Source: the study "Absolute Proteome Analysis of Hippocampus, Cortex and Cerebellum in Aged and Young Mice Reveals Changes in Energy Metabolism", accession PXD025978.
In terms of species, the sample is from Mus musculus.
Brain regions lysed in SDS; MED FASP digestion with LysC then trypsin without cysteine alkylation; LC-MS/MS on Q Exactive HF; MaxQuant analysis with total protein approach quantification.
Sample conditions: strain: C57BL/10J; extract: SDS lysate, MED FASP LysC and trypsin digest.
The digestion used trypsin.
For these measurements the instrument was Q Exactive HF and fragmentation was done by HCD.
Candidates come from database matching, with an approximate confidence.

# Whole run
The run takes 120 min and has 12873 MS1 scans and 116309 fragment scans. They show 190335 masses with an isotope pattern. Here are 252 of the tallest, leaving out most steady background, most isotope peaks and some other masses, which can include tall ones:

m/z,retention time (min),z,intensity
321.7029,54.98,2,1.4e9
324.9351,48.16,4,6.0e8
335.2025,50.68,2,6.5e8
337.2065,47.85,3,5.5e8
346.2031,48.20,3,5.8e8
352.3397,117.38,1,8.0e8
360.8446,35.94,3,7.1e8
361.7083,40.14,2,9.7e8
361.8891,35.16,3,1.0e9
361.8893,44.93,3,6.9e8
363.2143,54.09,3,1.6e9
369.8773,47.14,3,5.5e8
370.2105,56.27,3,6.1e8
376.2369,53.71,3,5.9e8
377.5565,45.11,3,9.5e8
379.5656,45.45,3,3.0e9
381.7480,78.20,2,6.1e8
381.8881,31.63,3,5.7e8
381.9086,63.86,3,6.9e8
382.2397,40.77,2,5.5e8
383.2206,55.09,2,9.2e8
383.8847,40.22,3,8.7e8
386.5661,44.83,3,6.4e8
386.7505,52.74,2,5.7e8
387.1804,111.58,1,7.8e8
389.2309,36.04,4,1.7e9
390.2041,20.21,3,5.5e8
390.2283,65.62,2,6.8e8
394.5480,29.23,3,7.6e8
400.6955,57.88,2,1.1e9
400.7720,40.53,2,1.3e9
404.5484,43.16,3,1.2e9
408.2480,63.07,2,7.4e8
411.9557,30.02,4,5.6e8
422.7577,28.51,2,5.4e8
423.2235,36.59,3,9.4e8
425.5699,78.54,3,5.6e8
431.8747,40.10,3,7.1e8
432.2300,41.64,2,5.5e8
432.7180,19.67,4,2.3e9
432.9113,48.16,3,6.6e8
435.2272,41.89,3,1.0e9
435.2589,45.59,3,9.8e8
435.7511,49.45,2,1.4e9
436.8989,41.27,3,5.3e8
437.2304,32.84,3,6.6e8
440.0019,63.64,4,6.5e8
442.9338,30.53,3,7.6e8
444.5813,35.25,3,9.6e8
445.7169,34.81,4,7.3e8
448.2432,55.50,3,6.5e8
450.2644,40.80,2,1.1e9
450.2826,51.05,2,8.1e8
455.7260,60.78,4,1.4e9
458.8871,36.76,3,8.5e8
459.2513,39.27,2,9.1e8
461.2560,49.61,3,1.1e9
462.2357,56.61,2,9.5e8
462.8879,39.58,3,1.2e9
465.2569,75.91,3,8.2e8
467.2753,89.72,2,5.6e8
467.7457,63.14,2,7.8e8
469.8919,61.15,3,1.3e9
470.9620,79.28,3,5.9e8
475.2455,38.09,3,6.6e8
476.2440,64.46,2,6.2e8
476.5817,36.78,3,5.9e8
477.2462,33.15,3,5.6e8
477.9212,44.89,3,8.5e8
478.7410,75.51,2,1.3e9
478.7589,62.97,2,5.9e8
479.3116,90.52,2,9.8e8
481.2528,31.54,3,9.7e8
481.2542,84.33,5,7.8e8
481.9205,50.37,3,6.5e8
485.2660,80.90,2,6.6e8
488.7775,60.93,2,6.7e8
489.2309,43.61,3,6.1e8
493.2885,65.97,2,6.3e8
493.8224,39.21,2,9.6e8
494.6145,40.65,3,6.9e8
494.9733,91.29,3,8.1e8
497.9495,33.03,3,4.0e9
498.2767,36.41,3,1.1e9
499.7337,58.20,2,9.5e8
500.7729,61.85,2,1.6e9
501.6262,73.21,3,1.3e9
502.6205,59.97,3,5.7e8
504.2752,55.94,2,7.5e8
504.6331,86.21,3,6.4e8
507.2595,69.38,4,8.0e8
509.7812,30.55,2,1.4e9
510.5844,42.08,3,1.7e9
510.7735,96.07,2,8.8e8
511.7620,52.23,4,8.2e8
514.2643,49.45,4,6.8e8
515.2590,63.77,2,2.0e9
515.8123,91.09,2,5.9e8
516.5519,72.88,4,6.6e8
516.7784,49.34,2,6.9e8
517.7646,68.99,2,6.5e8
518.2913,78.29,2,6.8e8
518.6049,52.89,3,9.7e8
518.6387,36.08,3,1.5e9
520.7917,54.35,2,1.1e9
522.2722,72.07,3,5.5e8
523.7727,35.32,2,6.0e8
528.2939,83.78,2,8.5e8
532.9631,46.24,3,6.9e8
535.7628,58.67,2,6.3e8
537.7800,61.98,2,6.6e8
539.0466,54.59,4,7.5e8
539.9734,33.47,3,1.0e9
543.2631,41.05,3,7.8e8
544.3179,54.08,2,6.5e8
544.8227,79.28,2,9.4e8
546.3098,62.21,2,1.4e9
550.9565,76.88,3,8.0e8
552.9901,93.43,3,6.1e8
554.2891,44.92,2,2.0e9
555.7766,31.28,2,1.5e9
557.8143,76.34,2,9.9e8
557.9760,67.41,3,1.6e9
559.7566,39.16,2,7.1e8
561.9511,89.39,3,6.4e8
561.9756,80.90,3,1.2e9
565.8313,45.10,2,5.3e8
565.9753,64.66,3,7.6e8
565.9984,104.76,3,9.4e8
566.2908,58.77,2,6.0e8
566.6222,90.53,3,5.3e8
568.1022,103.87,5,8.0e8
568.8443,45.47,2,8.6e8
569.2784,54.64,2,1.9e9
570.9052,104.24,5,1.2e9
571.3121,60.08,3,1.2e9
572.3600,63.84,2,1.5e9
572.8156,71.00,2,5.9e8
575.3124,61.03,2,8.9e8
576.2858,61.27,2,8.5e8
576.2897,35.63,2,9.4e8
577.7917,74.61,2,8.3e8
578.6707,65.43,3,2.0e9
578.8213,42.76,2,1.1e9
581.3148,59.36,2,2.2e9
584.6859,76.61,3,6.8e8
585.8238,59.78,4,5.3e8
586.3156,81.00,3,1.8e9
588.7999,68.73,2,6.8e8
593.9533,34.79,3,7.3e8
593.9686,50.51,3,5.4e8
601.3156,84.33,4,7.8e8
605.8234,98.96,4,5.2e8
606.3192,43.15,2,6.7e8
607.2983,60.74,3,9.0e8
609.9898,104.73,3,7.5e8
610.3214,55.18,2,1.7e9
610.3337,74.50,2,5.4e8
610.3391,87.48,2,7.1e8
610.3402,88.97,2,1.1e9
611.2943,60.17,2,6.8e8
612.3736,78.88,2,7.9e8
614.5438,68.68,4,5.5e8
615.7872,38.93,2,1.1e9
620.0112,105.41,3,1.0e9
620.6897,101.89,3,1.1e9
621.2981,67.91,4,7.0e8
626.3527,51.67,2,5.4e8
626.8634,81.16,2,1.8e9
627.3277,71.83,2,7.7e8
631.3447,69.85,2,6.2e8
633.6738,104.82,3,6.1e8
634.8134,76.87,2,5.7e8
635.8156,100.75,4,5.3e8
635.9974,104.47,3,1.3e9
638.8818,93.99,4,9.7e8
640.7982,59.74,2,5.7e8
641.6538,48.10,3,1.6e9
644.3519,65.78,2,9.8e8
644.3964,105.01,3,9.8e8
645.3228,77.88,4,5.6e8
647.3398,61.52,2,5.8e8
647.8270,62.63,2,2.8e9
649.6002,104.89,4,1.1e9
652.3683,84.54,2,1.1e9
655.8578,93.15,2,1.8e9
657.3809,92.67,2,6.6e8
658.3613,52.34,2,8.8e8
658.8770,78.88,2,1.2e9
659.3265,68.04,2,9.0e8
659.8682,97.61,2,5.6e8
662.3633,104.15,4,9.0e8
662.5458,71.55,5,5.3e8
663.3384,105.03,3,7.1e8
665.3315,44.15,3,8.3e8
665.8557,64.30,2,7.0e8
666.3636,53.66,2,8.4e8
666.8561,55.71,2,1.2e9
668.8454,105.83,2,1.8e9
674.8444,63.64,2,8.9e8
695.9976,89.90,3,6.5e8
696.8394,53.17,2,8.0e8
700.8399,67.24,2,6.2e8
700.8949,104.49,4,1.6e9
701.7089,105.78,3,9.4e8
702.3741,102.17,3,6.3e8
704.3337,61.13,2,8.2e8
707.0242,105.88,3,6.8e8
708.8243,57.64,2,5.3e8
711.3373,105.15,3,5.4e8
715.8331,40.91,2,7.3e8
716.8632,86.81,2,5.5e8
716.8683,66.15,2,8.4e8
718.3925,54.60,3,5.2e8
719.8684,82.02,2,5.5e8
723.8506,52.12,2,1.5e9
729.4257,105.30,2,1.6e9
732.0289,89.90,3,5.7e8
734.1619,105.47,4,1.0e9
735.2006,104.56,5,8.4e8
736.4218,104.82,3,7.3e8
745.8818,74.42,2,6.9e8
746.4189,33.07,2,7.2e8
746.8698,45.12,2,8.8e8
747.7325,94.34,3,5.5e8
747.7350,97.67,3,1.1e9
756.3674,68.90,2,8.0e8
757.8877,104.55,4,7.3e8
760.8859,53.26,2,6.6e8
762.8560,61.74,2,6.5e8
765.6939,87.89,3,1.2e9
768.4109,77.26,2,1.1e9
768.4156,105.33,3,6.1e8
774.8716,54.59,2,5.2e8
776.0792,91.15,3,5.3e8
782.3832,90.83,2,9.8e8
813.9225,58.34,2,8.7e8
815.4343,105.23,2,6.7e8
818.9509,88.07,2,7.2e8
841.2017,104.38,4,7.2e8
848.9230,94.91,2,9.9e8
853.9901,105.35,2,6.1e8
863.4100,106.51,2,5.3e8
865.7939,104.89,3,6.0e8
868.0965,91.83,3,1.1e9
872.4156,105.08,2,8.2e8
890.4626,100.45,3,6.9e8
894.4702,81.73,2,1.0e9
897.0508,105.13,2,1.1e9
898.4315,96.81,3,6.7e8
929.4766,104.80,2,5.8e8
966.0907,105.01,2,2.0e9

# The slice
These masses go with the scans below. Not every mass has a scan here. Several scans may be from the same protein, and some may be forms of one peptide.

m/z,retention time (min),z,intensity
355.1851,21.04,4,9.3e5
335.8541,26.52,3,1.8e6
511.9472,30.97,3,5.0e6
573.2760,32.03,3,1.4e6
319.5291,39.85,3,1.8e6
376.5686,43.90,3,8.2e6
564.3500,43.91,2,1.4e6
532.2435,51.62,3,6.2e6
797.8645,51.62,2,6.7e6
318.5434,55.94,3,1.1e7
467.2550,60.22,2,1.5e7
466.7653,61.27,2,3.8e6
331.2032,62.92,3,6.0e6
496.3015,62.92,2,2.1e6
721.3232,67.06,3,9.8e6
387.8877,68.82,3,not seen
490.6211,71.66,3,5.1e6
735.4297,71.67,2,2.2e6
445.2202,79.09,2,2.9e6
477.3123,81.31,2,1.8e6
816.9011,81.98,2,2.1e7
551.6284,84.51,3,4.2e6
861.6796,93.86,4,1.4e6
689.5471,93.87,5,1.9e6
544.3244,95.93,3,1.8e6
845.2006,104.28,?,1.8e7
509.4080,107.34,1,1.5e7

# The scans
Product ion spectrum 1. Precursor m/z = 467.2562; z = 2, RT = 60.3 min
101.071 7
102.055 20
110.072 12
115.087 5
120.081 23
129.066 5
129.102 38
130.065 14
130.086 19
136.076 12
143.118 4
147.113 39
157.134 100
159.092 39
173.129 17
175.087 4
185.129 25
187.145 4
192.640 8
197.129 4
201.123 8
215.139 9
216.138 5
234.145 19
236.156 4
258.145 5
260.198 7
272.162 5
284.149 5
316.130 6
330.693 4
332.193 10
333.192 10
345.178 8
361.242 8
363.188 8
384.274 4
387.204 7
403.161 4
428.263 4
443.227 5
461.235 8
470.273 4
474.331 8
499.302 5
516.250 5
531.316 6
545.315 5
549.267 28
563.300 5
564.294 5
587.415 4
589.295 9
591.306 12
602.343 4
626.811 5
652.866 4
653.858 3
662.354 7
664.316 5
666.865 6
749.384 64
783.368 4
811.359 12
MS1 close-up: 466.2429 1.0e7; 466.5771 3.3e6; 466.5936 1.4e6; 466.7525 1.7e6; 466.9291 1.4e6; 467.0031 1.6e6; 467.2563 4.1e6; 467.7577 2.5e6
Proposed peptides:
* AISIWESK - 99%
Source protein: 5'(3')-deoxyribonucleotidase, mitochondrial (Nt5m, Q8VCE6)
What each peak is: 147.113 [y1], 234.145 [y2], 363.188 [y3], 549.267 [y4], 662.354 [y5], 749.384 [y6], 185.129 [b2], 272.162 [b3], 129.102 [y1-H2O], 130.086 [y1-NH3], 345.178 [y3-H2O], 157.134 [a2], 173.129 [int. IS-CO], 201.123 [int. IS], 316.130 [int. WE], 387.204 [int. SIW], 403.161 [int. WES], 102.055 [Imm-E], 159.092 [Imm-W]

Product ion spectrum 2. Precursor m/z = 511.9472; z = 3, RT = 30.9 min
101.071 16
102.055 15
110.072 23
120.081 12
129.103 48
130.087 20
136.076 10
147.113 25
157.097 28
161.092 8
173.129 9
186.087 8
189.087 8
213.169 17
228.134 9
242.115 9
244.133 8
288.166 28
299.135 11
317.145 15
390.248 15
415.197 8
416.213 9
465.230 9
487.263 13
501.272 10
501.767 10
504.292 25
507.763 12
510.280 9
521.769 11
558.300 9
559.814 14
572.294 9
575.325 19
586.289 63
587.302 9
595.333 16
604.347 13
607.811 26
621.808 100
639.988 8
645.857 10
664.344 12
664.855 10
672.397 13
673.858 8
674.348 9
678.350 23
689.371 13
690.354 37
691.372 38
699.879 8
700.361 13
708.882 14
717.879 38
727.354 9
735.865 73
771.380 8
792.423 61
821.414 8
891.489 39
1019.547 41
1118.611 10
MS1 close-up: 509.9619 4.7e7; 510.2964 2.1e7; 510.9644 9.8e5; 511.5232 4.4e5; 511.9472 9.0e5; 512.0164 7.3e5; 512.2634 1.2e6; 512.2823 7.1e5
Proposed peptides:
* VGSTAVQVTSAERTK - 99%
Source protein: Neurofibromin (Nf1, Q04690)
What each peak is: 147.113 [y1], 604.347 [y5], 691.372 [y6], 792.423 [y7], 891.489 [y8], 1019.547 [y9], 510.280 [y9++], 1118.611 [y10], 559.814 [y10++], 595.333 [y11++], 645.857 [y12++], 689.371 [y13++], 717.879 [y14++], 157.097 [b2], 244.133 [b3], 416.213 [b5], 130.087 [y1-NH3], 674.348 [y6-NH3], 501.272 [y9-H2O++], 501.767 [y9-NH3++], 708.882 [y14-H2O++], 129.103 [a2], 317.145 [int. GSTA], 101.071 [Imm-Q], 102.055 [Imm-E]

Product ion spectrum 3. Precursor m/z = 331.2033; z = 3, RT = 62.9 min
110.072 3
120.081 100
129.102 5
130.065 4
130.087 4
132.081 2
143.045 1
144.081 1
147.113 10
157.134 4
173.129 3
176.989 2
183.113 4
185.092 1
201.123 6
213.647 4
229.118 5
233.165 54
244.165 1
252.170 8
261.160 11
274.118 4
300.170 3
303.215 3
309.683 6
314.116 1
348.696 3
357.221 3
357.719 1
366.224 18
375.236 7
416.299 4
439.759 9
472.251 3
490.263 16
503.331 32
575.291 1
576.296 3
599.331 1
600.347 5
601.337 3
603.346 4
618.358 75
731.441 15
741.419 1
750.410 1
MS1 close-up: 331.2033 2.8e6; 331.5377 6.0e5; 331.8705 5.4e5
Proposed peptides:
* LFLDSLRK - 99%
Source protein: Neurofibromin (Nf1, Q04690)
What each peak is: 147.113 [y1], 303.215 [y2], 416.299 [y3], 503.331 [y4], 252.170 [y4++], 618.358 [y5], 309.683 [y5++], 731.441 [y6], 366.224 [y6++], 439.759 [y7++], 261.160 [b2], 129.102 [y1-H2O], 130.087 [y1-NH3], 600.347 [y5-H2O], 601.337 [y5-NH3], 357.221 [y6-H2O++], 233.165 [a2], 173.129 [int. SL-CO], 183.113 [int. SL-H2O], 201.123 [int. SL], 229.118 [int. LD], 472.251 [int. DSLR], 120.081 [Imm-F]

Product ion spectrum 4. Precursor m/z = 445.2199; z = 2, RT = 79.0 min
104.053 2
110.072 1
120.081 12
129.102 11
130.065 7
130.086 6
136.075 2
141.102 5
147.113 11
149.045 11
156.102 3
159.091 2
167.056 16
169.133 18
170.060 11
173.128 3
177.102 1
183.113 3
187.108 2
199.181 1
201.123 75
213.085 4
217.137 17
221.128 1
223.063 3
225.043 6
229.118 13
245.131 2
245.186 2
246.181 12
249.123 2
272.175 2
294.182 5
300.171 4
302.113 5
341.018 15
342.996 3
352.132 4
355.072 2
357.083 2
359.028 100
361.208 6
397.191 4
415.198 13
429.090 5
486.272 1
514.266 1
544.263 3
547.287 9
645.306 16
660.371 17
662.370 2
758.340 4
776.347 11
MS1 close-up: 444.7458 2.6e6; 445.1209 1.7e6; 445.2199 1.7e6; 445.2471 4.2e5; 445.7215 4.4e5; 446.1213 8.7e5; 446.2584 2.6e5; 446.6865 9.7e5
Proposed peptides:
* IMTFCFK - 99%
Source protein: Neurofibromin (Nf1, Q04690)
What each peak is: 147.113 [y1], 294.182 [y2], 397.191 [y3], 544.263 [y4], 645.306 [y5], 776.347 [y6], 245.131 [b2], 129.102 [y1-H2O], 130.086 [y1-NH3], 758.340 [y6-H2O], 217.137 [a2], 104.053 [Imm-M], 120.081 [Imm-F]

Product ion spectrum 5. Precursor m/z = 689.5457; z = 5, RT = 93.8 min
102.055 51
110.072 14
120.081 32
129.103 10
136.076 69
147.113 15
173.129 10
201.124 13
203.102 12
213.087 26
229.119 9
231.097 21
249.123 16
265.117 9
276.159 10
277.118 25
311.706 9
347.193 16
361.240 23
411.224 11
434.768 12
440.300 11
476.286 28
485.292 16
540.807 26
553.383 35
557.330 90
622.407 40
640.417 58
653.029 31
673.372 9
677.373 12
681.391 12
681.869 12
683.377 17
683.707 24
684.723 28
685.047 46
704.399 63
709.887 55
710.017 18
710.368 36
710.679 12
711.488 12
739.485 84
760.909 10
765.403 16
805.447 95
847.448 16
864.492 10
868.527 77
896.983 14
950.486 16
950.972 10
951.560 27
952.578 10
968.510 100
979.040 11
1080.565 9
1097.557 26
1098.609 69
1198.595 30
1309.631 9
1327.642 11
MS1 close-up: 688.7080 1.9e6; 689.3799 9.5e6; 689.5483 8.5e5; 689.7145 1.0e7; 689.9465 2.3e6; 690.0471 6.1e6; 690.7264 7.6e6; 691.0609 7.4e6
Proposed peptides:
* SLLLTDISMENVPMDTYPIHHGDPSYRTLK - 60%
Source protein: Neurofibromin (Nf1, Q04690), if the peptide is right
What each peak is: 147.113 [y1], 361.240 [y3], 864.492 [y7], 760.909 [y13++], 950.486 [y16++], 710.017 [y18+++], 201.124 [b2], 129.103 [y1-H2O], 173.129 [a2], 102.055 [Imm-E], 110.072 [Imm-H], 136.076 [Imm-Y]

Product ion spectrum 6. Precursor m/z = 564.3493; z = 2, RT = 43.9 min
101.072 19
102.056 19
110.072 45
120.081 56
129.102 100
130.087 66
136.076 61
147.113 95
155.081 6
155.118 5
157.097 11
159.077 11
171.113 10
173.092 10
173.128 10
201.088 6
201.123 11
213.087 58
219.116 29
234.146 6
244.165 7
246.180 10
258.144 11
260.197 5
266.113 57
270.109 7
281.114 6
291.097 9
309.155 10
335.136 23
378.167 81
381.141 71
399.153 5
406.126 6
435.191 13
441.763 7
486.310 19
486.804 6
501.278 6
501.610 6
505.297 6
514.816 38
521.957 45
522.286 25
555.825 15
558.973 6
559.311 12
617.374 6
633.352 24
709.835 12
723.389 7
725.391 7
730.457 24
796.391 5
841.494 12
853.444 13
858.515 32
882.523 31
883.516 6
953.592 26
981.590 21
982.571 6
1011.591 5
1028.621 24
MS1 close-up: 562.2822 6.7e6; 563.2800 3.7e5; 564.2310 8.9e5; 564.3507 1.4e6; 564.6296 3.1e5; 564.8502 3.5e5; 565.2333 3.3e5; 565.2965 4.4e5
Proposed peptides:
* VGLQIRTNVK - 99%
Source protein: Neurofibromin (Nf1, Q04690)
What each peak is: 147.113 [y1], 246.180 [y2], 617.374 [y5], 730.457 [y6], 858.515 [y7], 486.310 [y8++], 1028.621 [y9], 514.816 [y9++], 157.097 [b2], 882.523 [b8], 441.763 [b8++], 981.590 [b9], 130.087 [y1-NH3], 841.494 [y7-NH3], 953.592 [y8-H2O], 1011.591 [y9-NH3], 129.102 [a2], 101.072 [Imm-Q]

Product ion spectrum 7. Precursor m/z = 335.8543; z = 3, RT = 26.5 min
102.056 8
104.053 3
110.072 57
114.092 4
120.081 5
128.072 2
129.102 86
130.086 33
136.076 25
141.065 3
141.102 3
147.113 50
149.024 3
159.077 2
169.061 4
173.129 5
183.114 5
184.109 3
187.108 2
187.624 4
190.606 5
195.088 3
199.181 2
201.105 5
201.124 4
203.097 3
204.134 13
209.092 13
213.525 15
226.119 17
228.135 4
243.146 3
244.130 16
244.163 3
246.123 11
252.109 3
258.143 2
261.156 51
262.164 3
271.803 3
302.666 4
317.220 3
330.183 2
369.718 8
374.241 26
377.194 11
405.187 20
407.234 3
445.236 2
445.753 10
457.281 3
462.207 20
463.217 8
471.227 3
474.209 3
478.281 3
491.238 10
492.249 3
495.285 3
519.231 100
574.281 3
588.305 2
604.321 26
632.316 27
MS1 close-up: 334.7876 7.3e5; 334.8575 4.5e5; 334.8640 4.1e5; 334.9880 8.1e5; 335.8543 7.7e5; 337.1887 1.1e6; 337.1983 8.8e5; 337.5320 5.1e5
Proposed peptides:
* LIFIDCPGK - 75%
Source protein: Neurofibromin (Nf1, Q04690), if the peptide is right
What each peak is: 147.113 [y1], 204.134 [y2], 519.231 [y5], 632.316 [y6], 374.241 [b3], 129.102 [y1-H2O], 130.086 [y1-NH3], 187.108 [y2-NH3], 199.181 [a2], 330.183 [precursor-NH3+++], 120.081 [Imm-F]

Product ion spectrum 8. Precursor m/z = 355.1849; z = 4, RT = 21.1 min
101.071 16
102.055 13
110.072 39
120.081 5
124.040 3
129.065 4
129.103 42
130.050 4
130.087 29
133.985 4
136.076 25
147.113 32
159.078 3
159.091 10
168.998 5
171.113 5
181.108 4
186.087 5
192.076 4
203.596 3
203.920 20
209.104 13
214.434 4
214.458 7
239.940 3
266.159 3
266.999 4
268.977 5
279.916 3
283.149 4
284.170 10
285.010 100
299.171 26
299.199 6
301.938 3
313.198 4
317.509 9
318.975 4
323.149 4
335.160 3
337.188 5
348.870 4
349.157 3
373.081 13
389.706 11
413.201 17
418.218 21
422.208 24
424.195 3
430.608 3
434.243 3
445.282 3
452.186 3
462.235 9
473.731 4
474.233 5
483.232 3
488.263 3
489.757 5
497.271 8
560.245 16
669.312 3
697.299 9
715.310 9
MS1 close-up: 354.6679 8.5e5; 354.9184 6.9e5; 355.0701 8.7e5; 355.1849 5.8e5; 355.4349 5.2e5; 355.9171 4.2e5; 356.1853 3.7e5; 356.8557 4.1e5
Proposed peptides:
* IGQYLSSNRDHK - 98%
Source protein: Neurofibromin (Nf1, Q04690)
What each peak is: 147.113 [y1], 284.170 [y2], 422.208 [y7++], 171.113 [b2], 299.171 [b3], 462.235 [b4], 129.103 [y1-H2O], 130.087 [y1-NH3], 266.159 [y2-H2O], 413.201 [y7-H2O++], 101.071 [Imm-Q], 110.072 [Imm-H], 136.076 [Imm-Y]

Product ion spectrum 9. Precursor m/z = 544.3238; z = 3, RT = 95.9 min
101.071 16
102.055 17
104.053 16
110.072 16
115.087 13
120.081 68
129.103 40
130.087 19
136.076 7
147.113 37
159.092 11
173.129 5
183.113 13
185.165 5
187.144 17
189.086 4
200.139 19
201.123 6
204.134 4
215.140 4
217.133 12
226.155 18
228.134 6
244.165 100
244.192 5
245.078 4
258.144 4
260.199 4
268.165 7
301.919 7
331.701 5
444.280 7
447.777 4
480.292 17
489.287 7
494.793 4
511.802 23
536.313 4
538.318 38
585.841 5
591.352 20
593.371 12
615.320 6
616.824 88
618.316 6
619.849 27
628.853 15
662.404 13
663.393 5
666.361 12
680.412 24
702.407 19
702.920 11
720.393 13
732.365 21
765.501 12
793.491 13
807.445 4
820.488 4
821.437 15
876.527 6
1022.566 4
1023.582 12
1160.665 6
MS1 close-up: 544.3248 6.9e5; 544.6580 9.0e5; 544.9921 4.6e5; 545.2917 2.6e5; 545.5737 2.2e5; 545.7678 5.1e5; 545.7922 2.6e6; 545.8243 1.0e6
Proposed peptides:
* QVLRLSLTEFSLPK - 99%
Source protein: Neurofibromin (Nf1, Q04690)
What each peak is: 147.113 [y1], 244.165 [y2], 444.280 [y4], 591.352 [y5], 720.393 [y6], 821.437 [y7], 702.407 [y12++], 228.134 [b2], 129.103 [y1-H2O], 130.087 [y1-NH3], 226.155 [y2-H2O], 480.292 [b4-NH3], 593.371 [b5-NH3], 680.412 [b6-NH3], 793.491 [b7-NH3], 447.777 [b8-NH3++], 1023.582 [b9-NH3], 511.802 [b9-H2O++], 628.853 [b11-H2O++], 101.071 [a1], 200.139 [a2], 538.318 [precursor-H2O+++], 173.129 [int. LS-CO], 183.113 [int. LS-H2O], 187.144 [int. LT-CO], 201.123 [int. LS], 215.140 [int. LT], 102.055 [Imm-E], 120.081 [Imm-F]

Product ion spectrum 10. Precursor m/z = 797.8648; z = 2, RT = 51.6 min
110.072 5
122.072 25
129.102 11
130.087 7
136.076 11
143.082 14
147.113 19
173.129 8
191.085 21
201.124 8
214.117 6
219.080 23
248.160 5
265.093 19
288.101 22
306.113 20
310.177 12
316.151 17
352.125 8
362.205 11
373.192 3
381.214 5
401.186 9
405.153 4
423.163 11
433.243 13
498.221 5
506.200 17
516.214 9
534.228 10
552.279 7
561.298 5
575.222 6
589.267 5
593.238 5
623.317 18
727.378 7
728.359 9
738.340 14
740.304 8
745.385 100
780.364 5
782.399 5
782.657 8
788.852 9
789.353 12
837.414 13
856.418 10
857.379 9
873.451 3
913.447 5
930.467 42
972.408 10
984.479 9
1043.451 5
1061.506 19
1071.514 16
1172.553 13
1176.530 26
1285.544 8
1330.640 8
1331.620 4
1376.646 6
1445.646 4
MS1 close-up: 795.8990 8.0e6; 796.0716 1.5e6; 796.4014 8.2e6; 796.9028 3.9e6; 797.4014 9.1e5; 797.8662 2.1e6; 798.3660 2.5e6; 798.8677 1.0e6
Proposed peptides:
* SMSLDMGQPSQANTK - 99%
Source protein: Neurofibromin (Nf1, Q04690)
What each peak is: 147.113 [y1], 248.160 [y2], 362.205 [y3], 433.243 [y4], 561.298 [y5], 745.385 [y7], 373.192 [y7++], 873.451 [y8], 930.467 [y9], 1061.506 [y10], 1176.530 [y11], 1376.646 [y13], 219.080 [b2], 306.113 [b3], 534.228 [b5], 129.102 [y1-H2O], 130.087 [y1-NH3], 727.378 [y7-H2O], 728.359 [y7-NH3], 856.418 [y8-NH3], 913.447 [y9-NH3], 288.101 [b3-H2O], 401.186 [b4-H2O], 516.214 [b5-H2O], 191.085 [a2], 788.852 [precursor-H2O++], 789.353 [precursor-NH3++], 173.129 [int. SL-CO], 201.124 [int. SL], 316.151 [int. SLD]

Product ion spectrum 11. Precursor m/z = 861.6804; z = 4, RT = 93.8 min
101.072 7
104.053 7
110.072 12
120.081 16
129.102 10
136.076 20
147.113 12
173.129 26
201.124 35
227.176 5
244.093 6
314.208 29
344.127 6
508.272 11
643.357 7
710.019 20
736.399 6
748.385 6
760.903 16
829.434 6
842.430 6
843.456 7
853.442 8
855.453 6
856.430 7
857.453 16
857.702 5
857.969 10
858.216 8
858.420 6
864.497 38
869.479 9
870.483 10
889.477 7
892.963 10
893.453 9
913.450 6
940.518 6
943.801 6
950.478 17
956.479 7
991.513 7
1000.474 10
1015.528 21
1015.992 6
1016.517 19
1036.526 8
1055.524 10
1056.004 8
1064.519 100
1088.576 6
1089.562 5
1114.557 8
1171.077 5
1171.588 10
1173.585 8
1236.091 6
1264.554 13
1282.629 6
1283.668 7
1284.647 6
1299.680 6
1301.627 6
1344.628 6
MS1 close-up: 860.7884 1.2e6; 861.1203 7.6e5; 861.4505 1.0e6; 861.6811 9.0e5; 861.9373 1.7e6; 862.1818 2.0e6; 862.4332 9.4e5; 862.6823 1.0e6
Proposed peptides:
* SLLLTDISMENVPMDTYPIHHGDPSYRTLK - 99%
Source protein: Neurofibromin (Nf1, Q04690)
What each peak is: 147.113 [y1], 864.497 [y7], 1036.526 [y9], 1173.585 [y10], 760.903 [y13++], 842.430 [y14++], 892.963 [y15++], 950.478 [y16++], 1015.992 [y17++], 1064.519 [y18++], 710.019 [y18+++], 1171.077 [y20++], 1344.628 [y23++], 201.124 [b2], 314.208 [b3], 643.357 [b6], 129.102 [y1-H2O], 1055.524 [y18-H2O++], 1056.004 [y18-NH3++], 173.129 [a2], 227.176 [int. LL], 244.093 [int. EN], 344.127 [int. PMD], 104.053 [Imm-M], 110.072 [Imm-H], 136.076 [Imm-Y], 1171.588 [y20++ iso1]

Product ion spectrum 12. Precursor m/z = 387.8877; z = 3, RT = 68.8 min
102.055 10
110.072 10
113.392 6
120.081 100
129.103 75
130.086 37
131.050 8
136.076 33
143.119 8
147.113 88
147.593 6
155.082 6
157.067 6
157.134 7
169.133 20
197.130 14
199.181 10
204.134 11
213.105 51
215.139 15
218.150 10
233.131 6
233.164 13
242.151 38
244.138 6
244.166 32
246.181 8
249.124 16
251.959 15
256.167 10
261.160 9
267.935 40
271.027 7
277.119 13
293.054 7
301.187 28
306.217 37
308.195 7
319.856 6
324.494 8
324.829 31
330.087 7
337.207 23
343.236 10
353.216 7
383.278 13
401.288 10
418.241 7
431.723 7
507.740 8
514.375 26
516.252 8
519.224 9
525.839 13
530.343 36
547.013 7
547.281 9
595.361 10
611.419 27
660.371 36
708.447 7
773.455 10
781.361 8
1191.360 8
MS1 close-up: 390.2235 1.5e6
Proposed peptides:
* RLIFIDCPGK - 90%
Source protein: Neurofibromin (Nf1, Q04690)
What each peak is: 147.113 [y1], 204.134 [y2], 301.187 [y3], 519.224 [y5], 383.278 [b3], 530.343 [b4], 129.103 [y1-H2O], 130.086 [y1-NH3], 120.081 [Imm-F]

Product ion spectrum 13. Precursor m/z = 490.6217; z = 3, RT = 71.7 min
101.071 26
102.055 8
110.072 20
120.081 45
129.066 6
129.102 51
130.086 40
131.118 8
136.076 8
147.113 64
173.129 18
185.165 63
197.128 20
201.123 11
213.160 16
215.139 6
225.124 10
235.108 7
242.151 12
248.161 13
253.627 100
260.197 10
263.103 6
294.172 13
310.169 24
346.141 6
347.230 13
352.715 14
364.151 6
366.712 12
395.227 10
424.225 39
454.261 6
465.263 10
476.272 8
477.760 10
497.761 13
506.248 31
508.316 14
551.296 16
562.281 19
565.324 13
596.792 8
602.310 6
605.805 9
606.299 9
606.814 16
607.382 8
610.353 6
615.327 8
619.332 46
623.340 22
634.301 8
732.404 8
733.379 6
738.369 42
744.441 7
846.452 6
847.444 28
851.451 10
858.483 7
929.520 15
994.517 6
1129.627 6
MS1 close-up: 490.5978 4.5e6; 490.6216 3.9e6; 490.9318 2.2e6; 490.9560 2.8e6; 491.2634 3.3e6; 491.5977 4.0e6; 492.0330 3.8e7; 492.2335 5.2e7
Proposed peptides:
* VLQSIANHVLFTK - 99%
Source protein: Neurofibromin (Nf1, Q04690)
What each peak is: 147.113 [y1], 248.161 [y2], 395.227 [y3], 508.316 [y4], 607.382 [y5], 744.441 [y6], 858.483 [y7], 929.520 [y8], 465.263 [y8++], 1129.627 [y10], 565.324 [y10++], 213.160 [b2], 129.102 [y1-H2O], 130.086 [y1-NH3], 846.452 [b8-NH3], 185.165 [a2], 101.071 [Imm-Q], 110.072 [Imm-H], 120.081 [Imm-F]
Apparently also in the isolation window: HRPDLLDFESLK/3 at m/z 490.60, with 260.197 [y2], 347.230 [y3], 476.272 [y4], 506.248 [b4], 619.332 [b5], 623.340 [y5], 738.369 [y6], 847.444 [b7], 851.451 [y7], 994.517 [b8]

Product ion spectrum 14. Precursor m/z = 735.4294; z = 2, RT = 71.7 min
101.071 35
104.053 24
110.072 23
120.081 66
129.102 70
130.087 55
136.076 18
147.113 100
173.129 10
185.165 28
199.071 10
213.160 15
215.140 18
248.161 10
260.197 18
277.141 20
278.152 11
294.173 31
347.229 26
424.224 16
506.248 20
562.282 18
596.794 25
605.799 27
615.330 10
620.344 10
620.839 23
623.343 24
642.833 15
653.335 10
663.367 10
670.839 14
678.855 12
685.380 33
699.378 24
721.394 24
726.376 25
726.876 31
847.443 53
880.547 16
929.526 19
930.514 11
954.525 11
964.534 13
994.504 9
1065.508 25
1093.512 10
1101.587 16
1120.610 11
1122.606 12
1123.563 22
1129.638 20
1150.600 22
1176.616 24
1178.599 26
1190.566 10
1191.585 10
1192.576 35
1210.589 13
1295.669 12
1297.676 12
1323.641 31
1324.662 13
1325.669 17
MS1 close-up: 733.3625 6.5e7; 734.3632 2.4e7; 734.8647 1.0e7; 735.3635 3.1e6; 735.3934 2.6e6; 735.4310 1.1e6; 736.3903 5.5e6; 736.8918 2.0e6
Same neutral mass as scan 13, at another charge and at about the same time. The peaks in common include scan 13's b2, y1, y2, y8 and y10.
Proposed peptides:
* VLQSIANHVLFTK - 90%
Source protein: Neurofibromin (Nf1, Q04690)
What each peak is: 147.113 [y1], 248.161 [y2], 929.526 [y8], 1129.638 [y10], 213.160 [b2], 129.102 [y1-H2O], 130.087 [y1-NH3], 620.344 [y11-H2O++], 620.839 [y11-NH3++], 185.165 [a2], 101.071 [Imm-Q], 110.072 [Imm-H], 120.081 [Imm-F]
Apparently also in the isolation window: HRPDLLDFESLK/2 at m/z 735.39, with 260.197 [y2], 347.229 [y3], 506.248 [b4], 623.343 [y5], 847.443 [b7], 964.534 [y8], 1176.616 [y10], 1210.589 [b10]

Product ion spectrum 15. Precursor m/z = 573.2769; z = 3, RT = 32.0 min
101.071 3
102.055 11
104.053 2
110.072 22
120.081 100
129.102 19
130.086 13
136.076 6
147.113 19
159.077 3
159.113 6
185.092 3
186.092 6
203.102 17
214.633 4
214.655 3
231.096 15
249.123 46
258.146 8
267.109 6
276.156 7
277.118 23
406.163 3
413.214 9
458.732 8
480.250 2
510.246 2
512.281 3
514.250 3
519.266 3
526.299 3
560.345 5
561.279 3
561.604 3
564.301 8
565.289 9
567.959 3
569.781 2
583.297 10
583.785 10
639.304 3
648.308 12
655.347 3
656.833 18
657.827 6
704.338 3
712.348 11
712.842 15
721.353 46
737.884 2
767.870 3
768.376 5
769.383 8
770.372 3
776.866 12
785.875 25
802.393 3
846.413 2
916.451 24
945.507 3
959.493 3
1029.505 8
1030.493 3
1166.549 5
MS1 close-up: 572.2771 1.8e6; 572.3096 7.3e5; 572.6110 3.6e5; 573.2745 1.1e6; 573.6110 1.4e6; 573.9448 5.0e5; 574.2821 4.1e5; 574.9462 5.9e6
Proposed peptides:
* FEEFMTRHQVHEK - 99%
Source protein: Neurofibromin (Nf1, Q04690)
What each peak is: 147.113 [y1], 276.156 [y2], 413.214 [y3], 512.281 [y4], 583.297 [y9++], 656.833 [y10++], 721.353 [y11++], 785.875 [y12++], 277.118 [b2], 406.163 [b3], 129.102 [y1-H2O], 130.086 [y1-NH3], 258.146 [y2-H2O], 712.348 [y11-H2O++], 776.866 [y12-H2O++], 249.123 [a2], 267.109 [int. HE], 101.071 [Imm-Q], 102.055 [Imm-E], 104.053 [Imm-M], 110.072 [Imm-H], 120.081 [Imm-F]

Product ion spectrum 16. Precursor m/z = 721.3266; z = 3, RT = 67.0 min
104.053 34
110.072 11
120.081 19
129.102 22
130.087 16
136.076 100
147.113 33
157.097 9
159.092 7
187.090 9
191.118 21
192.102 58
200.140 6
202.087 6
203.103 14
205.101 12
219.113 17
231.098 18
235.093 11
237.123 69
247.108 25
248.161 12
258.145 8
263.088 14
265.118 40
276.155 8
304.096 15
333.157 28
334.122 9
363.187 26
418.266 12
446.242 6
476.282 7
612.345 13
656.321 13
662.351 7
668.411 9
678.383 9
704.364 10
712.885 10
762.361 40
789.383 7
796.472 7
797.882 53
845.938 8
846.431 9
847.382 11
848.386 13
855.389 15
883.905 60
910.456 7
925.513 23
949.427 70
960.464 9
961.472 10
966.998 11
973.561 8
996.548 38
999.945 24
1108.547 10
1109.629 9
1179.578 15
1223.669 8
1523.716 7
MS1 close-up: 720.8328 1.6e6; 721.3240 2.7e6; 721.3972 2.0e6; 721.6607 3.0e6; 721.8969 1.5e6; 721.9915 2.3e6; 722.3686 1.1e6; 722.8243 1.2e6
Proposed peptides:
* YTMGDAPDYDRSQWLSEK - 99%
Source protein: Glutathione S-transferase Mu 2 (Gstm2, P15626) (or a close relative)
What each peak is: 147.113 [y1], 276.155 [y2], 363.187 [y3], 662.351 [y5], 656.321 [y10++], 1523.716 [y12], 762.361 [y12++], 797.882 [y13++], 855.389 [y14++], 883.905 [y15++], 949.427 [y16++], 999.945 [y17++], 265.118 [b2], 129.102 [y1-H2O], 130.087 [y1-NH3], 258.145 [y2-H2O], 247.108 [b2-H2O], 237.123 [a2], 304.096 [int. MGD], 104.053 [Imm-M], 136.076 [Imm-Y], 159.092 [Imm-W]

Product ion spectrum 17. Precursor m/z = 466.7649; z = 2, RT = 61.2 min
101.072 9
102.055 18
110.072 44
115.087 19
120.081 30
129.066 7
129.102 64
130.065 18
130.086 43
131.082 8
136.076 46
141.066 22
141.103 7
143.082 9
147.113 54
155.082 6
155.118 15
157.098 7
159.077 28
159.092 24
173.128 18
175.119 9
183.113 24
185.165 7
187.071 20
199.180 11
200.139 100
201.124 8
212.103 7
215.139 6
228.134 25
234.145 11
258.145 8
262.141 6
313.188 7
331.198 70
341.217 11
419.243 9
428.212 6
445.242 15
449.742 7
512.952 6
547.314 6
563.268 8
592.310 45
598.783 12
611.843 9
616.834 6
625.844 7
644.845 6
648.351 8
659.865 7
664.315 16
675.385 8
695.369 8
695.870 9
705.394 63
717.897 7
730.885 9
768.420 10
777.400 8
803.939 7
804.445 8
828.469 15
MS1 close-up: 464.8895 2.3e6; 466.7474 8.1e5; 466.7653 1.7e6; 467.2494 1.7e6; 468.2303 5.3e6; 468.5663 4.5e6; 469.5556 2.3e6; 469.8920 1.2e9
Proposed peptides:
* NLLFNPSK - 99%
Source protein: Neurofibromin (Nf1, Q04690)
What each peak is: 147.113 [y1], 234.145 [y2], 331.198 [y3], 445.242 [y4], 592.310 [y5], 705.394 [y6], 228.134 [b2], 341.217 [b3], 129.102 [y1-H2O], 130.086 [y1-NH3], 313.188 [y3-H2O], 428.212 [y4-NH3], 200.139 [a2], 212.103 [int. NP], 120.081 [Imm-F]

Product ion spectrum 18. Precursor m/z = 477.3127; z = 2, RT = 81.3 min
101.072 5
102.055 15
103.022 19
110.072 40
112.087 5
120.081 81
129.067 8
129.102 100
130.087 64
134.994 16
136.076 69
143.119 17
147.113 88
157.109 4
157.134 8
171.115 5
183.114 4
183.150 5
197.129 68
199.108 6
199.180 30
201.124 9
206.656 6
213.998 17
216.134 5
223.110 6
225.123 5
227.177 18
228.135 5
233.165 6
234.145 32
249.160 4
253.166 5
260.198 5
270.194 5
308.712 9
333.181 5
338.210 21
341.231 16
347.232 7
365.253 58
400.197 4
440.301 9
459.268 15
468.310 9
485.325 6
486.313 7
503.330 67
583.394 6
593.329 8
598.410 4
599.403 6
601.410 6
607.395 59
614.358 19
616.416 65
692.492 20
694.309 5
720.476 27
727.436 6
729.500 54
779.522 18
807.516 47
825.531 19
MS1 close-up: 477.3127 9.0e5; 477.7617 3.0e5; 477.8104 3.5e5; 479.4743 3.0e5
Proposed peptides:
* (-17.03)-QIIRILSK - 70%
* (-17.03)-QIIIRLSK - 25%
Two adjacent residues could be the other way round.
Source protein: Neurofibromin (Nf1, Q04690), if the peptide is right
What each peak is for the first candidate: 147.113 [y1], 234.145 [y2], 347.232 [y3], 616.416 [y5], 308.712 [y5++], 729.500 [y6], 365.253 [y6++], 225.123 [b2], 338.210 [b3], 607.395 [b5], 720.476 [b6], 807.516 [b7], 129.102 [y1-H2O], 130.087 [y1-NH3], 216.134 [y2-H2O], 598.410 [y5-H2O], 197.129 [a2], 468.310 [precursor-H2O++], 183.114 [int. LS-H2O], 199.180 [int. II-CO], 201.124 [int. LS], 227.177 [int. II], 270.194 [int. IR], 101.072 [Imm-Q], 112.087 [Imm-R-NH3]

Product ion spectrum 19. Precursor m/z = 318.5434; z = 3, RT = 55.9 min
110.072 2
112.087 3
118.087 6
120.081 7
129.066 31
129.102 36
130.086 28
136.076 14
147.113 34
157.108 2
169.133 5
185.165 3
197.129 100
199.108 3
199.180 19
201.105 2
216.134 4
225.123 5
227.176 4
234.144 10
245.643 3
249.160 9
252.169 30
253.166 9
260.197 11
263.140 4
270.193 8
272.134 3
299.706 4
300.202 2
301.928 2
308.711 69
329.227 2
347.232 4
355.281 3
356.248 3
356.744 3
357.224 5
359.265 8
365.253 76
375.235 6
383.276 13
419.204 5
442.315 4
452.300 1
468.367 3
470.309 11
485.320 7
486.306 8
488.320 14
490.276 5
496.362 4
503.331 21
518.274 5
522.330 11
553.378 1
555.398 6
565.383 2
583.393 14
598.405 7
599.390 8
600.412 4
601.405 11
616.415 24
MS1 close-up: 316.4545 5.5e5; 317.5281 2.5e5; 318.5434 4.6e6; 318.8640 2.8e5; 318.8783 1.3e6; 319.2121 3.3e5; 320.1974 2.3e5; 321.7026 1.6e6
Proposed peptides:
* (-17.03)-QIIIRLSK - 65%
* (-17.03)-QIIRILSK - 5%
Two adjacent residues could be the other way round.
What each peak is for the first candidate: 147.113 [y1], 234.144 [y2], 347.232 [y3], 503.331 [y4], 252.169 [y4++], 616.415 [y5], 308.711 [y5++], 365.253 [y6++], 225.123 [b2], 129.102 [y1-H2O], 130.086 [y1-NH3], 216.134 [y2-H2O], 485.320 [y4-H2O], 486.306 [y4-NH3], 598.405 [y5-H2O], 599.390 [y5-NH3], 299.706 [y5-H2O++], 356.248 [y6-H2O++], 356.744 [y6-NH3++], 197.129 [a2], 199.180 [int. II-CO], 227.176 [int. II], 270.193 [int. IR], 357.224 [int. RLS], 383.276 [int. IIR], 470.309 [int. IRLS], 496.362 [int. IIIR], 112.087 [Imm-R-NH3]

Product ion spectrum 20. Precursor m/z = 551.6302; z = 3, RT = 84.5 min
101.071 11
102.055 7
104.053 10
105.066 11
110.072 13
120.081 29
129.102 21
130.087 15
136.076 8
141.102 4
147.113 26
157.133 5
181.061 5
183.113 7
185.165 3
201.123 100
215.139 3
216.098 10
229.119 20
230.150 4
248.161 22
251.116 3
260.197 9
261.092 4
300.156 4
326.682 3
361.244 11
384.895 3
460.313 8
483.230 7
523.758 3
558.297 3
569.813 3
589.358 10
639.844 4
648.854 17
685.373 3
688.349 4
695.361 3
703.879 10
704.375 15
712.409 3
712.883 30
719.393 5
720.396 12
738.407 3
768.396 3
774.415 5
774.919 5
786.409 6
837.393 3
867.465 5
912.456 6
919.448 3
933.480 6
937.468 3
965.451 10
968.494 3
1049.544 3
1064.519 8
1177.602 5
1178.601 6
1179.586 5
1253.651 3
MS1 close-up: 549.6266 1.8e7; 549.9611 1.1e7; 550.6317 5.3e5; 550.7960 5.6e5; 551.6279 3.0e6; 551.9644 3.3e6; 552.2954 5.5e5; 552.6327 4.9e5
Proposed peptides:
* DLQTRATFMEVLTK - 99%
Source protein: Neurofibromin (Nf1, Q04690)
What each peak is: 147.113 [y1], 248.161 [y2], 361.244 [y3], 460.313 [y4], 589.358 [y5], 720.396 [y6], 867.465 [y7], 648.854 [y11++], 712.883 [y12++], 229.119 [b2], 786.409 [b7], 933.480 [b8], 1064.519 [b9], 129.102 [y1-H2O], 130.087 [y1-NH3], 230.150 [y2-H2O], 639.844 [y11-H2O++], 703.879 [y12-H2O++], 704.375 [y12-NH3++], 768.396 [b7-H2O], 523.758 [b9-H2O++], 201.123 [a2], 215.139 [int. LT], 261.092 [int. ME], 101.071 [Imm-Q], 102.055 [Imm-E], 104.053 [Imm-M], 120.081 [Imm-F]

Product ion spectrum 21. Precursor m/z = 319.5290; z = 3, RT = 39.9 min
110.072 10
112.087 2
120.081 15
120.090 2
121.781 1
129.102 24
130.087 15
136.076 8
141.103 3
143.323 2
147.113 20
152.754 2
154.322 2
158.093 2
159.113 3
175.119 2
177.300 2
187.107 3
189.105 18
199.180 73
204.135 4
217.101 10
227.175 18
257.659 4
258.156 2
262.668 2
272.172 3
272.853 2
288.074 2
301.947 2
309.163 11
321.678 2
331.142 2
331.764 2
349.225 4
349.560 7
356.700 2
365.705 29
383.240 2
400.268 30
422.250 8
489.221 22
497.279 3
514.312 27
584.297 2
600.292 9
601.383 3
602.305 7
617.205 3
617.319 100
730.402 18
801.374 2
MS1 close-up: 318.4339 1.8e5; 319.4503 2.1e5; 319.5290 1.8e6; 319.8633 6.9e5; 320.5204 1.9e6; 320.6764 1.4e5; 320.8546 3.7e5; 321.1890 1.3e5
Proposed peptides:
* LLLCNPRK - 99%
Source protein: Neurofibromin (Nf1, Q04690)
What each peak is: 147.113 [y1], 400.268 [y3], 514.312 [y4], 257.659 [y4++], 617.319 [y5], 309.163 [y5++], 730.402 [y6], 365.705 [y6++], 422.250 [y7++], 227.175 [b2], 129.102 [y1-H2O], 130.087 [y1-NH3], 383.240 [y3-NH3], 497.279 [y4-NH3], 600.292 [y5-NH3], 199.180 [a2], 189.105 [int. LC-CO], 217.101 [int. LC], 331.142 [int. LCN], 112.087 [Imm-R-NH3]

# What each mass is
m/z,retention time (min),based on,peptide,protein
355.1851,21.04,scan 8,IGQYLSSNRDHK,Nf1
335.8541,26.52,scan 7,LIFIDCPGK (uncertain),"Nf1, if the peptide is right"
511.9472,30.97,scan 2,VGSTAVQVTSAERTK,Nf1
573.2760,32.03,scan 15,FEEFMTRHQVHEK,Nf1
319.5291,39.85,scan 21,LLLCNPRK,Nf1
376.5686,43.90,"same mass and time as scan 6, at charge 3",VGLQIRTNVK,Nf1
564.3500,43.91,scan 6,VGLQIRTNVK,Nf1
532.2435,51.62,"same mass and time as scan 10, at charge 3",SMSLDMGQPSQANTK,Nf1
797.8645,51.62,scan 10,SMSLDMGQPSQANTK,Nf1
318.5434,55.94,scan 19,(-17.03)-QIIIRLSK (uncertain),-
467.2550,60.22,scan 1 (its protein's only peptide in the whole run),AISIWESK,Nt5m (rests on one peptide)
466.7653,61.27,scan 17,NLLFNPSK,Nf1
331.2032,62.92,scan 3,LFLDSLRK,Nf1
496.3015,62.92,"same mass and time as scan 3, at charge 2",LFLDSLRK,Nf1
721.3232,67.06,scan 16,YTMGDAPDYDRSQWLSEK,Gstm2 (or a close relative)
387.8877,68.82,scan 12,RLIFIDCPGK,Nf1
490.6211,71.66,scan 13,VLQSIANHVLFTK,Nf1
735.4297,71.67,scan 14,VLQSIANHVLFTK,Nf1
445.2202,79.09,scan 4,IMTFCFK,Nf1
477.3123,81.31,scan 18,(-17.03)-QIIRILSK (uncertain),"Nf1, if the peptide is right"
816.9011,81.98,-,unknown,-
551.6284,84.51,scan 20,DLQTRATFMEVLTK,Nf1
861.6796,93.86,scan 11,SLLLTDISMENVPMDTYPIHHGDPSYRTLK,Nf1
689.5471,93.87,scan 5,SLLLTDISMENVPMDTYPIHHGDPSYRTLK (uncertain),"Nf1, if the peptide is right"
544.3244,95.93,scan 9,QVLRLSLTEFSLPK,Nf1
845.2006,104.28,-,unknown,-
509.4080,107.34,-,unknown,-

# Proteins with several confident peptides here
- Scans 2, 3, 4, 6, 8, 9, 10, 11, 12, 13, 14, 15, 17, 20 and 21: 14 peptides of Neurofibromin (Nf1, Q04690). These scans cover residues 298-305, 355-362, 506-513, 911-920, 1174-1187, 1286-1292, 1447-1459, 1520-1531, 1571-1583, 1707-1716, 1759-1773, 2149-2162, 2462-2491 and 2523-2537 of its 2841 residues. Scans 5, 7 and 18 may belong here too.